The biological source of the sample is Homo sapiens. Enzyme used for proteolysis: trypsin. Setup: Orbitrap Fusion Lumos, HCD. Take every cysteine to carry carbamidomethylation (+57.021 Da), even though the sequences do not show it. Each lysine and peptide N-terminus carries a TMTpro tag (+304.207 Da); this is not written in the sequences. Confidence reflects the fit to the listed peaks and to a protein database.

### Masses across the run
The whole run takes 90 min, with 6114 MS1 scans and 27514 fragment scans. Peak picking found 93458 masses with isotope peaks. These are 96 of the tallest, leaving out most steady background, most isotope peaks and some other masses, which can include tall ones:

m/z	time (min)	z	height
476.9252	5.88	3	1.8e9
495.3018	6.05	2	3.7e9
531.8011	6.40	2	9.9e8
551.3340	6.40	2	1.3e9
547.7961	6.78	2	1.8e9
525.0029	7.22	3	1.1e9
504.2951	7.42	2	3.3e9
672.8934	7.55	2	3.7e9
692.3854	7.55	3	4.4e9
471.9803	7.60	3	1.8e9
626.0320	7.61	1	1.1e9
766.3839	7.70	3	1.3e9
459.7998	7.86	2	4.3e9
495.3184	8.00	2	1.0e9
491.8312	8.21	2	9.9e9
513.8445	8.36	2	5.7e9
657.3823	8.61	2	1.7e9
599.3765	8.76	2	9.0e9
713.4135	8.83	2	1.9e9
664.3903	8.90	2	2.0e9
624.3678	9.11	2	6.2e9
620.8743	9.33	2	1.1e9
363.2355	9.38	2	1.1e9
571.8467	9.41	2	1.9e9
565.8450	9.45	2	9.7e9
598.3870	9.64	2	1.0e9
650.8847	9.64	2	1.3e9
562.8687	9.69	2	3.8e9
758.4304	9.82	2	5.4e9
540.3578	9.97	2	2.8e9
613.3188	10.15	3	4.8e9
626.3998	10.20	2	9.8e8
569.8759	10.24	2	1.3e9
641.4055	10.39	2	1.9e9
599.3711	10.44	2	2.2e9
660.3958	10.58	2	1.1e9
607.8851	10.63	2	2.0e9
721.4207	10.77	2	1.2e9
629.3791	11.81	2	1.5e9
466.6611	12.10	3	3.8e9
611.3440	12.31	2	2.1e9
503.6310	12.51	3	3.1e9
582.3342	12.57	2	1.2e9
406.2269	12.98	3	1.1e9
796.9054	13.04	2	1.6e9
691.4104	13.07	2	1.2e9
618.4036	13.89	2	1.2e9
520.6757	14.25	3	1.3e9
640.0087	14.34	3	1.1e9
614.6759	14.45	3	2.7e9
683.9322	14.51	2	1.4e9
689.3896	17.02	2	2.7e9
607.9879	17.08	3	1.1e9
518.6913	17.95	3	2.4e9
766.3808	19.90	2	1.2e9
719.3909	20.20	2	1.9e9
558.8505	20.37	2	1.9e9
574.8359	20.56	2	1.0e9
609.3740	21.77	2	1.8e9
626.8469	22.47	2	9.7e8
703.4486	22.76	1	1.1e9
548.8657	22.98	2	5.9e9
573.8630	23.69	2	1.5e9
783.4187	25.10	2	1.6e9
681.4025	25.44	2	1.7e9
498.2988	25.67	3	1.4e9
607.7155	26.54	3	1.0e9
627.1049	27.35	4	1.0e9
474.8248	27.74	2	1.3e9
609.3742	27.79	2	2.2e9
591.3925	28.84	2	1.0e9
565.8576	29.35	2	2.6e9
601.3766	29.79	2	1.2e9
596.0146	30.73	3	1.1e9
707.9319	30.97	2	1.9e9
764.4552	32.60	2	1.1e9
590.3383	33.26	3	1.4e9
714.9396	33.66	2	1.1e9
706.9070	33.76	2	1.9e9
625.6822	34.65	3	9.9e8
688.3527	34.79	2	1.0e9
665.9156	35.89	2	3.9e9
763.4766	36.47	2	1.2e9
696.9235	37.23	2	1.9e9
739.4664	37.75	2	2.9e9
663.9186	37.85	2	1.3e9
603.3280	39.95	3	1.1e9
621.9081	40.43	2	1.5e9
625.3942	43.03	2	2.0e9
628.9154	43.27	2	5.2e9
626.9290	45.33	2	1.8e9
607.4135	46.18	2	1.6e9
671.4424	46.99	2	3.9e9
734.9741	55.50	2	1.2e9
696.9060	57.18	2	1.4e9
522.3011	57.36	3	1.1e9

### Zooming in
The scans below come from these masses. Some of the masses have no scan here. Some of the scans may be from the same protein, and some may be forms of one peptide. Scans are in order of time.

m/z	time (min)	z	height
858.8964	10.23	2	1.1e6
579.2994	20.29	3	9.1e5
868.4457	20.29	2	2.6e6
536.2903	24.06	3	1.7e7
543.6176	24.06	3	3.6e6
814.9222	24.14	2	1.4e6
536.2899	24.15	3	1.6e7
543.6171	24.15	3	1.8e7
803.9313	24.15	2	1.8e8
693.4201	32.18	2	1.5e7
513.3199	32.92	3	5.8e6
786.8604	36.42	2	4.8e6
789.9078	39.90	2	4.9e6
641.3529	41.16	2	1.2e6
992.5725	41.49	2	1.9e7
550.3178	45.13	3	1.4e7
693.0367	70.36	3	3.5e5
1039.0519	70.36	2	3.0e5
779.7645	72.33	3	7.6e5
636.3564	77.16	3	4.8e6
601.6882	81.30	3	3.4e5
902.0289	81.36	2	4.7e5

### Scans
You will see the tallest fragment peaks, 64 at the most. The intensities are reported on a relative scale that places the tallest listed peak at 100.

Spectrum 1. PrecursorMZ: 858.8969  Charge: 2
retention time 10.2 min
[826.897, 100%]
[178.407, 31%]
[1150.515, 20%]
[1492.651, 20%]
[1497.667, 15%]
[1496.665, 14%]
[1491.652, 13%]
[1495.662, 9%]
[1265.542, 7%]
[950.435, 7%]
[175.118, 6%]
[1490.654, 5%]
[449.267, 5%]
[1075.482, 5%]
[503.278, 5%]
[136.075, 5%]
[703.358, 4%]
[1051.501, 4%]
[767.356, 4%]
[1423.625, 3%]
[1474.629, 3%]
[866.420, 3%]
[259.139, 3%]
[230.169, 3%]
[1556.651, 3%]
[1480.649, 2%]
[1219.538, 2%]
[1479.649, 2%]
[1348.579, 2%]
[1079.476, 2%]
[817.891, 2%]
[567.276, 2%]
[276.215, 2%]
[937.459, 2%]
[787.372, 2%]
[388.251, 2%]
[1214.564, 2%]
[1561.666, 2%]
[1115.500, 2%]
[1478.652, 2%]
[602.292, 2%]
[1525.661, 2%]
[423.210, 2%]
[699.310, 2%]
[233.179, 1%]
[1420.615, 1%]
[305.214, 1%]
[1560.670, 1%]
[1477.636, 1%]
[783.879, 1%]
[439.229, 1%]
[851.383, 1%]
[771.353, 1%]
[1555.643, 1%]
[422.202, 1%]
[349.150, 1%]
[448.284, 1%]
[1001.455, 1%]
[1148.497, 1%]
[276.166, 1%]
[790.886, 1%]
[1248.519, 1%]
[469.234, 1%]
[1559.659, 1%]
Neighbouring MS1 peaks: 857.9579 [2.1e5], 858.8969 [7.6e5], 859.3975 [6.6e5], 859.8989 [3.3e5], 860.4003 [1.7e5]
Sequence: M[Oxidation]DAEYANYYTR
Estimated confidence: near certain, 99%
From: Splicing factor 3B subunit 1 (SF3B1, O75533)
Peak annotations:
175.118 → y1
276.166 → y2
439.229 → y3
602.292 → y4
787.372 → y6
950.435 → y7
1079.476 → y8
1150.515 → y9
1265.542 → y10
567.276 → b2
767.356 → b4
1001.455 → b6
1115.500 → b7
259.139 → y2-NH3
422.202 → y3-NH3
699.310 → y5-NH3
1248.519 → y10-NH3
503.278 → b2-CH4SO
703.358 → b4-CH4SO
866.420 → b5-CH4SO
937.459 → b6-CH4SO
1051.501 → b7-CH4SO
1214.564 → b8-CH4SO
1423.625 → b9-H2O
826.897 → precursor-CH4SO²⁺
349.150 → internal YAN
136.075 → Y immonium
305.214 → tag ion

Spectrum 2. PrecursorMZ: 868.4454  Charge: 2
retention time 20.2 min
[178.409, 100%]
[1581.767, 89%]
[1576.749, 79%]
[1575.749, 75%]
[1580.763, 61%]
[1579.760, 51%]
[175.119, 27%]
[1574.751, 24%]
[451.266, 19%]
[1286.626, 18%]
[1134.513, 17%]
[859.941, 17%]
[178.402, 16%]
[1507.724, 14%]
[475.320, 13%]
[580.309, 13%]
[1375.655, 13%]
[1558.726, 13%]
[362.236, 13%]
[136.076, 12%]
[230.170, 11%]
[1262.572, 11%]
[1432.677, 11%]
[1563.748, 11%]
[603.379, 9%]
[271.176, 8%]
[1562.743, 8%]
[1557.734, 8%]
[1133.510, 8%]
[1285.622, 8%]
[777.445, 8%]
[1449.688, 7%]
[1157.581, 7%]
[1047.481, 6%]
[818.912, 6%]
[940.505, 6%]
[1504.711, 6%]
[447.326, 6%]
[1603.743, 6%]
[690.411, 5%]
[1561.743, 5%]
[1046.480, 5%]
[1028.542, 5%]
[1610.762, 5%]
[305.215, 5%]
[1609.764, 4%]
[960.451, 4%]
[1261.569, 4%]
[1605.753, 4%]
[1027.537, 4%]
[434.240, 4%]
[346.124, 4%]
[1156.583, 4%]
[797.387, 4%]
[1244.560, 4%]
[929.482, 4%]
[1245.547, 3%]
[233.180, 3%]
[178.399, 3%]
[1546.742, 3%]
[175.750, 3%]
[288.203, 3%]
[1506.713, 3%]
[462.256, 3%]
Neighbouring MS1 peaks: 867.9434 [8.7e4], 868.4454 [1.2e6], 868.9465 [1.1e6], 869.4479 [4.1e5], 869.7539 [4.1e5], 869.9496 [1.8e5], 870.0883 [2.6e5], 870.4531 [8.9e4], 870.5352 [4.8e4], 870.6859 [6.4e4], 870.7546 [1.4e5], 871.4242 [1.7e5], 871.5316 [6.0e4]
Sequence: GLQSSYSEEYLR
Estimated confidence: near certain, 99%
From: Receptor for retinol uptake STRA6 (STRA6, Q9BX79)
Peak annotations:
175.119 → y1
288.203 → y2
451.266 → y3
580.309 → y4
1046.480 → y8
1133.510 → y9
1261.569 → y10
362.236 → b1
475.320 → b2
603.379 → b3
690.411 → b4
777.445 → b5
940.505 → b6
1027.537 → b7
1156.583 → b8
1285.622 → b9
271.176 → y2-NH3
434.240 → y3-NH3
447.326 → a2
346.124 → internal SEE
136.076 → Y immonium
305.215 → tag ion
1028.542 → b7 M+1
1047.481 → y8 M+1

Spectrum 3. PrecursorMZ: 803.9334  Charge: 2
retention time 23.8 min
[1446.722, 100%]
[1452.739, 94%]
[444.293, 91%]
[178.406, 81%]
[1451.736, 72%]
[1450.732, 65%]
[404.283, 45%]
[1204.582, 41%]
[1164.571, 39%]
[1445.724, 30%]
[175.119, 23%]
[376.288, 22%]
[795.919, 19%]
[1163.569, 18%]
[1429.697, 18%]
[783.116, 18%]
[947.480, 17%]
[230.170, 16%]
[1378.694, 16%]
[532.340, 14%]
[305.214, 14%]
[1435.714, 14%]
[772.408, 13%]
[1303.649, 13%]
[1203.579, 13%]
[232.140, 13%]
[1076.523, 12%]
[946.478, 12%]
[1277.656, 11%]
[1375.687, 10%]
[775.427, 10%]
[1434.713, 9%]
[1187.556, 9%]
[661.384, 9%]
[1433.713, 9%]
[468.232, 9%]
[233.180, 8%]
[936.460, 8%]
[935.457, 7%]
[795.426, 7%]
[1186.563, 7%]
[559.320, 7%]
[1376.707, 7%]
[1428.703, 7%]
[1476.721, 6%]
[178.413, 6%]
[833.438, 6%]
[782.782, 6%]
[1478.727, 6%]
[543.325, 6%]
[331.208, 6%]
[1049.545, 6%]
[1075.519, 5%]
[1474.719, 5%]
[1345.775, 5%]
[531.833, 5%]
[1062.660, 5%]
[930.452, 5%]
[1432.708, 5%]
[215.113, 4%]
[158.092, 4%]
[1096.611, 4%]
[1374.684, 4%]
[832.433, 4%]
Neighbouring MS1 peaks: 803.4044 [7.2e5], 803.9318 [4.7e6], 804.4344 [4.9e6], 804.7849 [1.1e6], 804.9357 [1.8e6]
Sequence: VQENCIDLVGR
Estimated confidence: near certain, 99%
From: Splicing factor 3B subunit 1 (SF3B1, O75533)
Peak annotations:
175.119 → y1
232.140 → y2
331.208 → y3
444.293 → y4
559.320 → y5
832.433 → y7
946.478 → y8
1075.519 → y9
1203.579 → y10
404.283 → b1
532.340 → b2
661.384 → b3
775.427 → b4
935.457 → b5
1163.569 → b7
158.092 → y1-NH3
215.113 → y2-NH3
376.288 → a1
305.214 → tag ion
936.460 → b5 M+1

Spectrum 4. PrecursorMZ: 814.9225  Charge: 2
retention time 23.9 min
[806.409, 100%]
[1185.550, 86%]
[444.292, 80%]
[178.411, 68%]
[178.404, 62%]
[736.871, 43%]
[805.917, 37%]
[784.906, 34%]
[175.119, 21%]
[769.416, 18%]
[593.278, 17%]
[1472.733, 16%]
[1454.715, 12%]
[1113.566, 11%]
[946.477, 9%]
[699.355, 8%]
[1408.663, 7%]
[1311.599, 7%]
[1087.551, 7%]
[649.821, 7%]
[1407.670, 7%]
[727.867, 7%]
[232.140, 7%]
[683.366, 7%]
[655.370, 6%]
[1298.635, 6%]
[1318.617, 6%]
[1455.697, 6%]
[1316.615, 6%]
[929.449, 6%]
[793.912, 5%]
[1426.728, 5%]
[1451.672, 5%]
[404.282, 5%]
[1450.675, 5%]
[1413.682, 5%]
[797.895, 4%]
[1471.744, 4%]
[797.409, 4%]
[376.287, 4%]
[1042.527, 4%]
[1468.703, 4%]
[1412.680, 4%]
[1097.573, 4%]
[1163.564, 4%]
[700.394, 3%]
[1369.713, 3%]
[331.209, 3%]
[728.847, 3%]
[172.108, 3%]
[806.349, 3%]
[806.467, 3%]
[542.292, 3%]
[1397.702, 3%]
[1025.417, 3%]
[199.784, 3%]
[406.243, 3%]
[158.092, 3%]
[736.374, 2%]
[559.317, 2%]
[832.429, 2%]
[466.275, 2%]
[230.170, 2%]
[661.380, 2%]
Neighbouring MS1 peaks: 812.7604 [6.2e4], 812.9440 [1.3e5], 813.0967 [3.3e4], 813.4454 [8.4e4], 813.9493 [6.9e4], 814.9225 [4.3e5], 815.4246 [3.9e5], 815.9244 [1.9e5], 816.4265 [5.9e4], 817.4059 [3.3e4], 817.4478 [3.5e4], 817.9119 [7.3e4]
Relative to scan 3, this peptide measures about 21.98 Da heavier. The peaks in common include scan 3's b1, y1, y2, y3, y4, y5, y7 and y8. Shifted by that mass: scan 3's b3 to 683.366, b4 to 797.409, b7 to 1185.550.
Sequence: VQENCIDLVGR, carrying a sodium ion in place of a proton (+21.982 Da) at an undetermined site
Estimated confidence: very likely, 90%
From: Splicing factor 3B subunit 1 (SF3B1, O75533)
Peak annotations:
175.119 → y1
232.140 → y2
331.209 → y3
444.292 → y4
559.317 → y5
832.429 → y7
946.477 → y8
404.282 → b1
683.366 → b3
797.409 → b4
1185.550 → b7
1298.635 → b8
1397.702 → b9
1454.715 → b10
158.092 → y1-NH3
542.292 → y5-NH3
929.449 → y8-NH3
376.287 → a1
655.370 → a3
769.416 → a4
1369.713 → a9
1426.728 → a10
805.917 → precursor-H2O²⁺
806.409 → precursor-NH3²⁺

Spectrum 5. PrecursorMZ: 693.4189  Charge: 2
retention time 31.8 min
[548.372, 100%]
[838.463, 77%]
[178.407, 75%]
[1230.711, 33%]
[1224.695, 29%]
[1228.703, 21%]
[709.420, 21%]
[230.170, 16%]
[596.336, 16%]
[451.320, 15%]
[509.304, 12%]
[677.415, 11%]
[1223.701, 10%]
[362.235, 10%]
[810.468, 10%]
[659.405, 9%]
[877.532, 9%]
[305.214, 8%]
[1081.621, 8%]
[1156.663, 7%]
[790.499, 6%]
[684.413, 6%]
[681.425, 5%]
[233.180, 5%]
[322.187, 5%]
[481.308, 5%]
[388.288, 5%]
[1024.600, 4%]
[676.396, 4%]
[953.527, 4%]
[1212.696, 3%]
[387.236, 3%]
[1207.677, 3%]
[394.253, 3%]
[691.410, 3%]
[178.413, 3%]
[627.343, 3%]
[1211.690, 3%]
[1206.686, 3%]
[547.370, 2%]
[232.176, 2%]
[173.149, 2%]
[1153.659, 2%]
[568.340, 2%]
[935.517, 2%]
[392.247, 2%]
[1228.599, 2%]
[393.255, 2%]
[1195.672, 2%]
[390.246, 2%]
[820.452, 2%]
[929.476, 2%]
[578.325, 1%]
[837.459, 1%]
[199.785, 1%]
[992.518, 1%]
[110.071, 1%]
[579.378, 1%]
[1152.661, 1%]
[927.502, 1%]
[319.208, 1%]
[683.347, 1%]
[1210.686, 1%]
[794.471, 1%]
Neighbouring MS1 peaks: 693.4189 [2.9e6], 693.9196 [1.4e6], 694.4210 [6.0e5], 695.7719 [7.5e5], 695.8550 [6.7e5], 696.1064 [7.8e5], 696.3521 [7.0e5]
Sequence: GFSLEPK
Estimated confidence: near certain, 99%
From: Armadillo repeat-containing X-linked protein 5 (ARMCX5, Q6P1M9)
Peak annotations:
451.320 → y1
548.372 → y2
677.415 → y3
790.499 → y4
877.532 → y5
1024.600 → y6
362.235 → b1
509.304 → b2
596.336 → b3
709.420 → b4
838.463 → b5
935.517 → b6
659.405 → y3-H2O
387.236 → y4-NH3²⁺
578.325 → b3-H2O
691.410 → b4-H2O
820.452 → b5-H2O
481.308 → a2
568.340 → a3
681.425 → a4
810.468 → a5
684.413 → precursor-H2O²⁺
305.214 → tag ion

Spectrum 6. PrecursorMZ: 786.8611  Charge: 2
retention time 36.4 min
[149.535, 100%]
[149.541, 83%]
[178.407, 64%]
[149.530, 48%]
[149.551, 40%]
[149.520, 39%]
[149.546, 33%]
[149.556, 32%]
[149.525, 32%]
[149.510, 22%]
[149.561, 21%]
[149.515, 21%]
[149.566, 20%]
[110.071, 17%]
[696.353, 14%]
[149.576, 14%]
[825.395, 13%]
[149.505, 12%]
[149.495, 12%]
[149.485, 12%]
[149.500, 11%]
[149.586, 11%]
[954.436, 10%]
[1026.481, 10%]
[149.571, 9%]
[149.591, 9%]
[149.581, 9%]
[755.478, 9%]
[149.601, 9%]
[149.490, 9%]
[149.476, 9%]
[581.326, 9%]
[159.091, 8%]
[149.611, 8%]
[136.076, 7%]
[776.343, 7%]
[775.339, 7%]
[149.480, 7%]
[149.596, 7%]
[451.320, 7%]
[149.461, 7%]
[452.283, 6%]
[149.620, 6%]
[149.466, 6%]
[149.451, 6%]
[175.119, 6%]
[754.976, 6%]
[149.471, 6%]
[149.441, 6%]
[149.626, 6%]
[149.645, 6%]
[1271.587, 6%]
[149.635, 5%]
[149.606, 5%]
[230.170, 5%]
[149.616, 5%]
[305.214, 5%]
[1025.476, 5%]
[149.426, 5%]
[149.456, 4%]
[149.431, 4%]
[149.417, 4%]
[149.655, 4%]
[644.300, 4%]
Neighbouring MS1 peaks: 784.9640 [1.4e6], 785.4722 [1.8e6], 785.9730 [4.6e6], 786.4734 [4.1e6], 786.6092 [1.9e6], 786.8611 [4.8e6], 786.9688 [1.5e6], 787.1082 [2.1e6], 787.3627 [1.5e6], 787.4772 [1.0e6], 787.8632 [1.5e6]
Sequence: no confident match

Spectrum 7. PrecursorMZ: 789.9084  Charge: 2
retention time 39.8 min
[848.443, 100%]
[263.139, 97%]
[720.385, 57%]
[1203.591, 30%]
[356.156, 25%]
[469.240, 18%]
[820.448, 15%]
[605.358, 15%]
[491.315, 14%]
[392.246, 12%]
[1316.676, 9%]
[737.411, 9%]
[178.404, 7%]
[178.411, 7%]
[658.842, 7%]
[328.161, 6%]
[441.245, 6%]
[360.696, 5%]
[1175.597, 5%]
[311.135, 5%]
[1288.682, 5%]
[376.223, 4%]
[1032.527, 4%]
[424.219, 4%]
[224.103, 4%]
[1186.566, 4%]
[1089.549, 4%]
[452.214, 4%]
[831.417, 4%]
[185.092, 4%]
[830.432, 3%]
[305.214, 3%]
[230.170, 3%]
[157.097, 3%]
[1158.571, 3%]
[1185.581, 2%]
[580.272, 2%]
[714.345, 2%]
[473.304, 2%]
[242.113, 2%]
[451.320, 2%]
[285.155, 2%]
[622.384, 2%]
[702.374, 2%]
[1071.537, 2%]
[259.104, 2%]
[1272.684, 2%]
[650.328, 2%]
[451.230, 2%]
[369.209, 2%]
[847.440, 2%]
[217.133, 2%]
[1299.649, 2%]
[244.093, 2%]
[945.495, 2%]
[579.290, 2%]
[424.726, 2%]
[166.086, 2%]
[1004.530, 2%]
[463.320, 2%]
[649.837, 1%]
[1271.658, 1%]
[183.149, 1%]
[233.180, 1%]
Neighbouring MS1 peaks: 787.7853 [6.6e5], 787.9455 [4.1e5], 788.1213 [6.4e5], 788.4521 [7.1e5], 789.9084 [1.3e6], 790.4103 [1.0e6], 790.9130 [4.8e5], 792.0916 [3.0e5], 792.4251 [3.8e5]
Sequence: SVNDQPSGNLPF
Estimated confidence: near certain, 99%
From: Splicing factor 3B subunit 1 (SF3B1, O75533)
Peak annotations:
166.086 → y1
263.139 → y2
376.223 → y3
392.246 → b1
491.315 → b2
605.358 → b3
720.385 → b4
848.443 → b5
945.495 → b6
1032.527 → b7
1089.549 → b8
1203.591 → b9
1316.676 → b10
714.345 → y7-NH3
473.304 → b2-H2O
702.374 → b4-H2O
830.432 → b5-H2O
831.417 → b5-NH3
1071.537 → b8-H2O
1185.581 → b9-H2O
1186.566 → b9-NH3
1299.649 → b10-NH3
463.320 → a2
820.448 → a5
1004.530 → a7
1175.597 → a9
1288.682 → a10
157.097 → internal PS-CO
185.092 → internal PS
224.103 → internal PSG-H2O
242.113 → internal PSG
244.093 → internal DQ
259.104 → internal SGN
285.155 → internal GNL
356.156 → internal PSGN
469.240 → internal PSGNL
305.214 → tag ion

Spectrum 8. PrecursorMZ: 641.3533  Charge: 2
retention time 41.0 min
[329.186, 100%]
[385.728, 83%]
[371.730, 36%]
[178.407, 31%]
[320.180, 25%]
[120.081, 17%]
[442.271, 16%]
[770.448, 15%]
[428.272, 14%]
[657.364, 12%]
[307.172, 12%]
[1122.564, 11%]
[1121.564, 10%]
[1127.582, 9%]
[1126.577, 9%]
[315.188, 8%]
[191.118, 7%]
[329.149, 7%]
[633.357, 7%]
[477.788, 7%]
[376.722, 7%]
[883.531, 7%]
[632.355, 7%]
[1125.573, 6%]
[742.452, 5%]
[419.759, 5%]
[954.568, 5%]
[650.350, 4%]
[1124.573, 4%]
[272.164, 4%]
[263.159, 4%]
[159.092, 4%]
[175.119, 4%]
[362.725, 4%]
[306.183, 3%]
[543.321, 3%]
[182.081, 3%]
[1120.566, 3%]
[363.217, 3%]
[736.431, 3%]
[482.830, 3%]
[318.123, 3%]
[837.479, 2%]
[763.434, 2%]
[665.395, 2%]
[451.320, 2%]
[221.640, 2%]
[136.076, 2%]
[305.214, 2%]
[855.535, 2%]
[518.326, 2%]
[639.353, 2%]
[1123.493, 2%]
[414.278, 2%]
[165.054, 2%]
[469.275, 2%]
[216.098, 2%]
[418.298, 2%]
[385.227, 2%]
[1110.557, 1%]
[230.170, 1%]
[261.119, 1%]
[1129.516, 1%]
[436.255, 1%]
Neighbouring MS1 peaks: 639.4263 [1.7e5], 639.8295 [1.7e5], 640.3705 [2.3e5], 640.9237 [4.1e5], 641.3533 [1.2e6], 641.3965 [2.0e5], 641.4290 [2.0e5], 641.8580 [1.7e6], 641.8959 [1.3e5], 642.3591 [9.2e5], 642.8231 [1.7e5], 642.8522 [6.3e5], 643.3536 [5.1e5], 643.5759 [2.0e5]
Sequence: MVDILACR
Estimated confidence: very likely, 90%
From: Huntingtin (HTT, P42858)
Peak annotations:
175.119 → y1
632.355 → y5
436.255 → b1
650.350 → b3
763.434 → b4
318.123 → y2-NH3
305.214 → tag ion

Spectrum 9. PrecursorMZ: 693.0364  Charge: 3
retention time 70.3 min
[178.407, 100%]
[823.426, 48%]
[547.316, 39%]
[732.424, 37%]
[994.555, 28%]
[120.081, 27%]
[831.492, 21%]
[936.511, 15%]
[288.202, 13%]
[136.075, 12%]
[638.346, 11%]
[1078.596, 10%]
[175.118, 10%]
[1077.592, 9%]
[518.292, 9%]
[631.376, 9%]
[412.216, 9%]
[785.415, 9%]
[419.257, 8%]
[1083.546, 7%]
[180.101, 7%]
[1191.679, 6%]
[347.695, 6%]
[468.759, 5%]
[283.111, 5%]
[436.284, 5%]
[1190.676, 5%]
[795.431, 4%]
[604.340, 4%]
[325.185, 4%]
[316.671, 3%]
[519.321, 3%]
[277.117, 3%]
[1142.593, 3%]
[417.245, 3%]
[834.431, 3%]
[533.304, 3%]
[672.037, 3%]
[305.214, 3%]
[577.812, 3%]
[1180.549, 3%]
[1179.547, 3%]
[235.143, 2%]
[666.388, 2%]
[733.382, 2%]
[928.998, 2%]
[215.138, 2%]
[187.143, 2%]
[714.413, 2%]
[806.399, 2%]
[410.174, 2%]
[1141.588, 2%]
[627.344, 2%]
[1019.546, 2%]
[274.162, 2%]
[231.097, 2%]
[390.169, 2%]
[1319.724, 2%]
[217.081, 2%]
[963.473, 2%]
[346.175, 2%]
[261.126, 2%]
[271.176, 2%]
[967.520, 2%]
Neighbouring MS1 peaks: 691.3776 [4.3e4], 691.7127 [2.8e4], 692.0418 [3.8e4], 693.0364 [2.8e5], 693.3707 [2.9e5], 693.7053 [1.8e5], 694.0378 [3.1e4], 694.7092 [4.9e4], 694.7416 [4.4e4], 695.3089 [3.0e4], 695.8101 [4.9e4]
Sequence: NQFELM[Oxidation]YVTLTELR
Estimated confidence: near certain, 99%
From: Huntingtin (HTT, P42858)
Peak annotations:
175.118 → y1
288.202 → y2
417.245 → y3
518.292 → y4
631.376 → y5
732.424 → y6
831.492 → y7
994.555 → y8
1141.588 → y9
419.257 → b1
547.316 → b2
823.426 → b4
936.511 → b5
1083.546 → b6
271.176 → y2-NH3
714.413 → y6-H2O
1077.592 → y9-CH4SO
1190.676 → y10-CH4SO
1319.724 → y11-CH4SO
806.399 → b4-NH3
1019.546 → b6-CH4SO
519.321 → a2
666.388 → a3
795.431 → a4
187.143 → internal TL-CO
215.138 → internal TL
231.097 → internal TE
261.126 → internal LM[Oxidation]
277.117 → internal FE
390.169 → internal ELM[Oxidation]
410.174 → internal M[Oxidation]YV
120.081 → F immonium
136.075 → Y immonium
305.214 → tag ion
1078.596 → y9-CH4SO M+1
1191.679 → y10-CH4SO M+1

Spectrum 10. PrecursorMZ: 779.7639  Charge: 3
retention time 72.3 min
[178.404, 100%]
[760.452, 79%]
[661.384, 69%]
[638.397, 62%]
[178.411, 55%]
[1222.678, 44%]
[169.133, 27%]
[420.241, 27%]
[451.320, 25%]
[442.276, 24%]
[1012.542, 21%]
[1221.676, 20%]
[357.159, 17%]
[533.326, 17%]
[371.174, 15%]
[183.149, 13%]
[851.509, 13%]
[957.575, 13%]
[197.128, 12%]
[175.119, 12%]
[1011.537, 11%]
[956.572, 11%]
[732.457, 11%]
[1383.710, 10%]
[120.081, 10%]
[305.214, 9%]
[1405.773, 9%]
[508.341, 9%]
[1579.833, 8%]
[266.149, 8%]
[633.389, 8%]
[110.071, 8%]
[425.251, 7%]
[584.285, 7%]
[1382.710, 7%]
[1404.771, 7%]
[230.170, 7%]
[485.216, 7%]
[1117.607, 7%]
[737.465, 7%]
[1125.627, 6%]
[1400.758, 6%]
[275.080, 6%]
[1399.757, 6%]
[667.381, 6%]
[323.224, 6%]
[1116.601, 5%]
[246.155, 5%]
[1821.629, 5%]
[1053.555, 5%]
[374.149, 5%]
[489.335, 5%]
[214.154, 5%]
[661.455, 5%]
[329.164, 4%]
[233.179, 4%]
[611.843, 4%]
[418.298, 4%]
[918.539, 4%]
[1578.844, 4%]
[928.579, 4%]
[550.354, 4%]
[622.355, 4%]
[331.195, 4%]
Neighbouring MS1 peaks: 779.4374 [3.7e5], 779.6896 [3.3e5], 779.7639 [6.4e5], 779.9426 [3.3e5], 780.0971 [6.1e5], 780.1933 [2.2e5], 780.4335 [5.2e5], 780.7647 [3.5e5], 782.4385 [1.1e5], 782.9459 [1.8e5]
Sequence: DIQVPVCPLCNVPVPVAR
Estimated confidence: near certain, 99%
From: AN1-type zinc finger protein 2B (ZFAND2B, Q8WV99)
Peak annotations:
175.119 → y1
246.155 → y2
442.276 → y4
638.397 → y6
737.465 → y7
851.509 → y8
1011.537 → y9
1221.676 → y11
420.241 → b1
533.326 → b2
661.384 → b3
760.452 → b4
956.572 → b6
1116.601 → b7
425.251 → y4-NH3
633.389 → a3
732.457 → a4
928.579 → a6
357.159 → internal PVC
371.174 → internal CPL
374.149 → internal CNV
485.216 → internal PLCN
584.285 → internal PLCNV
305.214 → tag ion
957.575 → b6 M+1
1117.607 → b7 M+1

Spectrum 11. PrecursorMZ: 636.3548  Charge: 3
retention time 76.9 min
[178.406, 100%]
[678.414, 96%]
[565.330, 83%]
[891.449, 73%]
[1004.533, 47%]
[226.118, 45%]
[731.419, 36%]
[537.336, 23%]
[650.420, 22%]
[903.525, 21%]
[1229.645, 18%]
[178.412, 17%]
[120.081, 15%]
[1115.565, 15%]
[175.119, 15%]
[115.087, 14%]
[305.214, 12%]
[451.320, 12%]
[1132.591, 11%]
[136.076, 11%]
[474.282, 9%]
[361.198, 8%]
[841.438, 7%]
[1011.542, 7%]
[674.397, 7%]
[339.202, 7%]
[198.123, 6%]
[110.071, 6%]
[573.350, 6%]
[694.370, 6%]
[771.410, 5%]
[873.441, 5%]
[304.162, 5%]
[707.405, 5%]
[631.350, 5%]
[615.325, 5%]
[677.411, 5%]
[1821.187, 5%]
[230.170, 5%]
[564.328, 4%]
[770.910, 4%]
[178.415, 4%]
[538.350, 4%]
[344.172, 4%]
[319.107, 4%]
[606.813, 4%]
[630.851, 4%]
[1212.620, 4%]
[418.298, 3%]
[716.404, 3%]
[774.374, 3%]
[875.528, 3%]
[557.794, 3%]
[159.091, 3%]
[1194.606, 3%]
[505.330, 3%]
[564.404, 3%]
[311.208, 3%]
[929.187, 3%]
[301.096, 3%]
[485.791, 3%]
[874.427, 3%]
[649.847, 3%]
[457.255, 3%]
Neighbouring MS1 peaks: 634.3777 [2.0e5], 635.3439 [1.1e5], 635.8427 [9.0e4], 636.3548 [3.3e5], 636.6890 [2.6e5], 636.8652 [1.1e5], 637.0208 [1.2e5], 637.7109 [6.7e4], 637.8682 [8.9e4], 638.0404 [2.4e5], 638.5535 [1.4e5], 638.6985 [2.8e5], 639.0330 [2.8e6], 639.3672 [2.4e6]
Sequence: PYLPQICGTVLWR
Estimated confidence: near certain, 99%
From: Splicing factor 3B subunit 1 (SF3B1, O75533)
Peak annotations:
175.119 → y1
361.198 → y2
474.282 → y3
573.350 → y4
674.397 → y5
731.419 → y6
891.449 → y7
1004.533 → y8
1132.591 → y9
1229.645 → y10
615.325 → y10²⁺
565.330 → b2
678.414 → b3
903.525 → b5
344.172 → y2-NH3
457.255 → y3-NH3
873.441 → y7-H2O
874.427 → y7-NH3
1115.565 → y9-NH3
557.794 → y9-H2O²⁺
1212.620 → y10-NH3
606.813 → y10-NH3²⁺
537.336 → a2
650.420 → a3
875.528 → a5
198.123 → internal PQ-CO
226.118 → internal PQ
301.096 → internal CGT-H2O
319.107 → internal CGT
339.202 → internal LPQ
136.076 → Y immonium
159.091 → W immonium
305.214 → tag ion

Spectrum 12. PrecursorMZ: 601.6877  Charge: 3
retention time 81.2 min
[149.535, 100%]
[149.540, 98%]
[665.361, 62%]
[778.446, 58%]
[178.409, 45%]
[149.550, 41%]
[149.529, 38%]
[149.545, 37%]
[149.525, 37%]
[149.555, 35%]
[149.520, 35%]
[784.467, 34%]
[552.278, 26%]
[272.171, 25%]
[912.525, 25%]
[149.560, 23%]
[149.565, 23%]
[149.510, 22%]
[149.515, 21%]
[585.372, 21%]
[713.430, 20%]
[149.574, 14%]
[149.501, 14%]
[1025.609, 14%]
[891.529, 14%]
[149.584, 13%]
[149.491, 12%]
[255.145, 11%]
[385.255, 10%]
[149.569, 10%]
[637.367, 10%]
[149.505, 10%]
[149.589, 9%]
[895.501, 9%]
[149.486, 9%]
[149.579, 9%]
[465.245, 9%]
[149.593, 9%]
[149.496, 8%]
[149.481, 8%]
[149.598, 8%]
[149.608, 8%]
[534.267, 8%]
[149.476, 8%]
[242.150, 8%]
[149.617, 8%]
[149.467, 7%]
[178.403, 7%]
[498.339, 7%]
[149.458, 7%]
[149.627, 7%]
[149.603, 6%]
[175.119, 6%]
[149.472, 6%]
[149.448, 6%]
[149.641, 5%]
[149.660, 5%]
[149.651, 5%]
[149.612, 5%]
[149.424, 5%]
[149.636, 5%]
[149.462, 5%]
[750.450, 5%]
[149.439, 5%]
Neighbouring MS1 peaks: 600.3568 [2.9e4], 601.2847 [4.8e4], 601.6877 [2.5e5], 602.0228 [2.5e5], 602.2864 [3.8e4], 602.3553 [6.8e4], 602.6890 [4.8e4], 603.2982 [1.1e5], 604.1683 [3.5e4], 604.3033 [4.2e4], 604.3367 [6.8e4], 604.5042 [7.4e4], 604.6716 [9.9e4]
Sequence: CSLLLQAQSLLPR
Estimated confidence: near certain, 99%
From: Receptor for retinol uptake STRA6 (STRA6, Q9BX79)
Peak annotations:
175.119 → y1
272.171 → y2
385.255 → y3
498.339 → y4
585.372 → y5
713.430 → y6
784.467 → y7
912.525 → y8
1025.609 → y9
465.245 → b1
552.278 → b2
665.361 → b3
778.446 → b4
891.529 → b5
255.145 → y2-NH3
895.501 → y8-NH3
534.267 → b2-H2O
637.367 → a3
750.450 → a4

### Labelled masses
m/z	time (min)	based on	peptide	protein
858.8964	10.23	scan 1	M[Oxidation]DAEYANYYTR	SF3B1
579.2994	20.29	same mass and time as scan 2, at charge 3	GLQSSYSEEYLR	STRA6
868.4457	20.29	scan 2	GLQSSYSEEYLR	STRA6
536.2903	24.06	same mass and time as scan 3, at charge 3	VQENCIDLVGR	SF3B1
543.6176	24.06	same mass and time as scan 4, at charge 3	VQENCIDLVGR plus a sodium ion in place of a proton (+21.982 Da), site not determined	SF3B1
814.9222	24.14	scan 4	VQENCIDLVGR with a sodium ion in place of a proton (+21.982 Da) (unlocalised)	SF3B1
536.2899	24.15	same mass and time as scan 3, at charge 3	VQENCIDLVGR	SF3B1
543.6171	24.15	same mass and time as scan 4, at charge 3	VQENCIDLVGR plus a sodium ion in place of a proton (+21.982 Da), site not determined	SF3B1
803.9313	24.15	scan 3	VQENCIDLVGR	SF3B1
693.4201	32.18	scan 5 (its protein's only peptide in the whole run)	GFSLEPK	ARMCX5 (rests on one peptide)
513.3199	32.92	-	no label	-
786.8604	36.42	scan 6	no label	-
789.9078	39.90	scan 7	SVNDQPSGNLPF	SF3B1
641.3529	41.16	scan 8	MVDILACR	HTT
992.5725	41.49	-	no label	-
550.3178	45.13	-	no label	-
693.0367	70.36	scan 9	NQFELM[Oxidation]YVTLTELR	HTT
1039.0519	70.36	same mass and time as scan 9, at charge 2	NQFELM[Oxidation]YVTLTELR	HTT
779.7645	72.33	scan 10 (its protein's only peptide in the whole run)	DIQVPVCPLCNVPVPVAR	ZFAND2B (rests on one peptide)
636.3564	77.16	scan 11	PYLPQICGTVLWR	SF3B1
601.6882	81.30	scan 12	CSLLLQAQSLLPR	STRA6
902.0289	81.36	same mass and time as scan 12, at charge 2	CSLLLQAQSLLPR	STRA6

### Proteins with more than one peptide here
- Scans 1, 3, 4, 7 and 11: 4 peptides of Splicing factor 3B subunit 1 (SF3B1, O75533). These scans cover residues 455-466, 757-767, 927-939 and 1031-1041 of its 1304 residues.
- Scans 2 and 12: 2 peptides of Receptor for retinol uptake STRA6 (STRA6, Q9BX79). These scans cover residues 241-252 and 585-597 of its 667 residues.
- Scans 8 and 9: 2 peptides of Huntingtin (HTT, P42858). These scans cover residues 2007-2014 and 2715-2728 of its 3142 residues.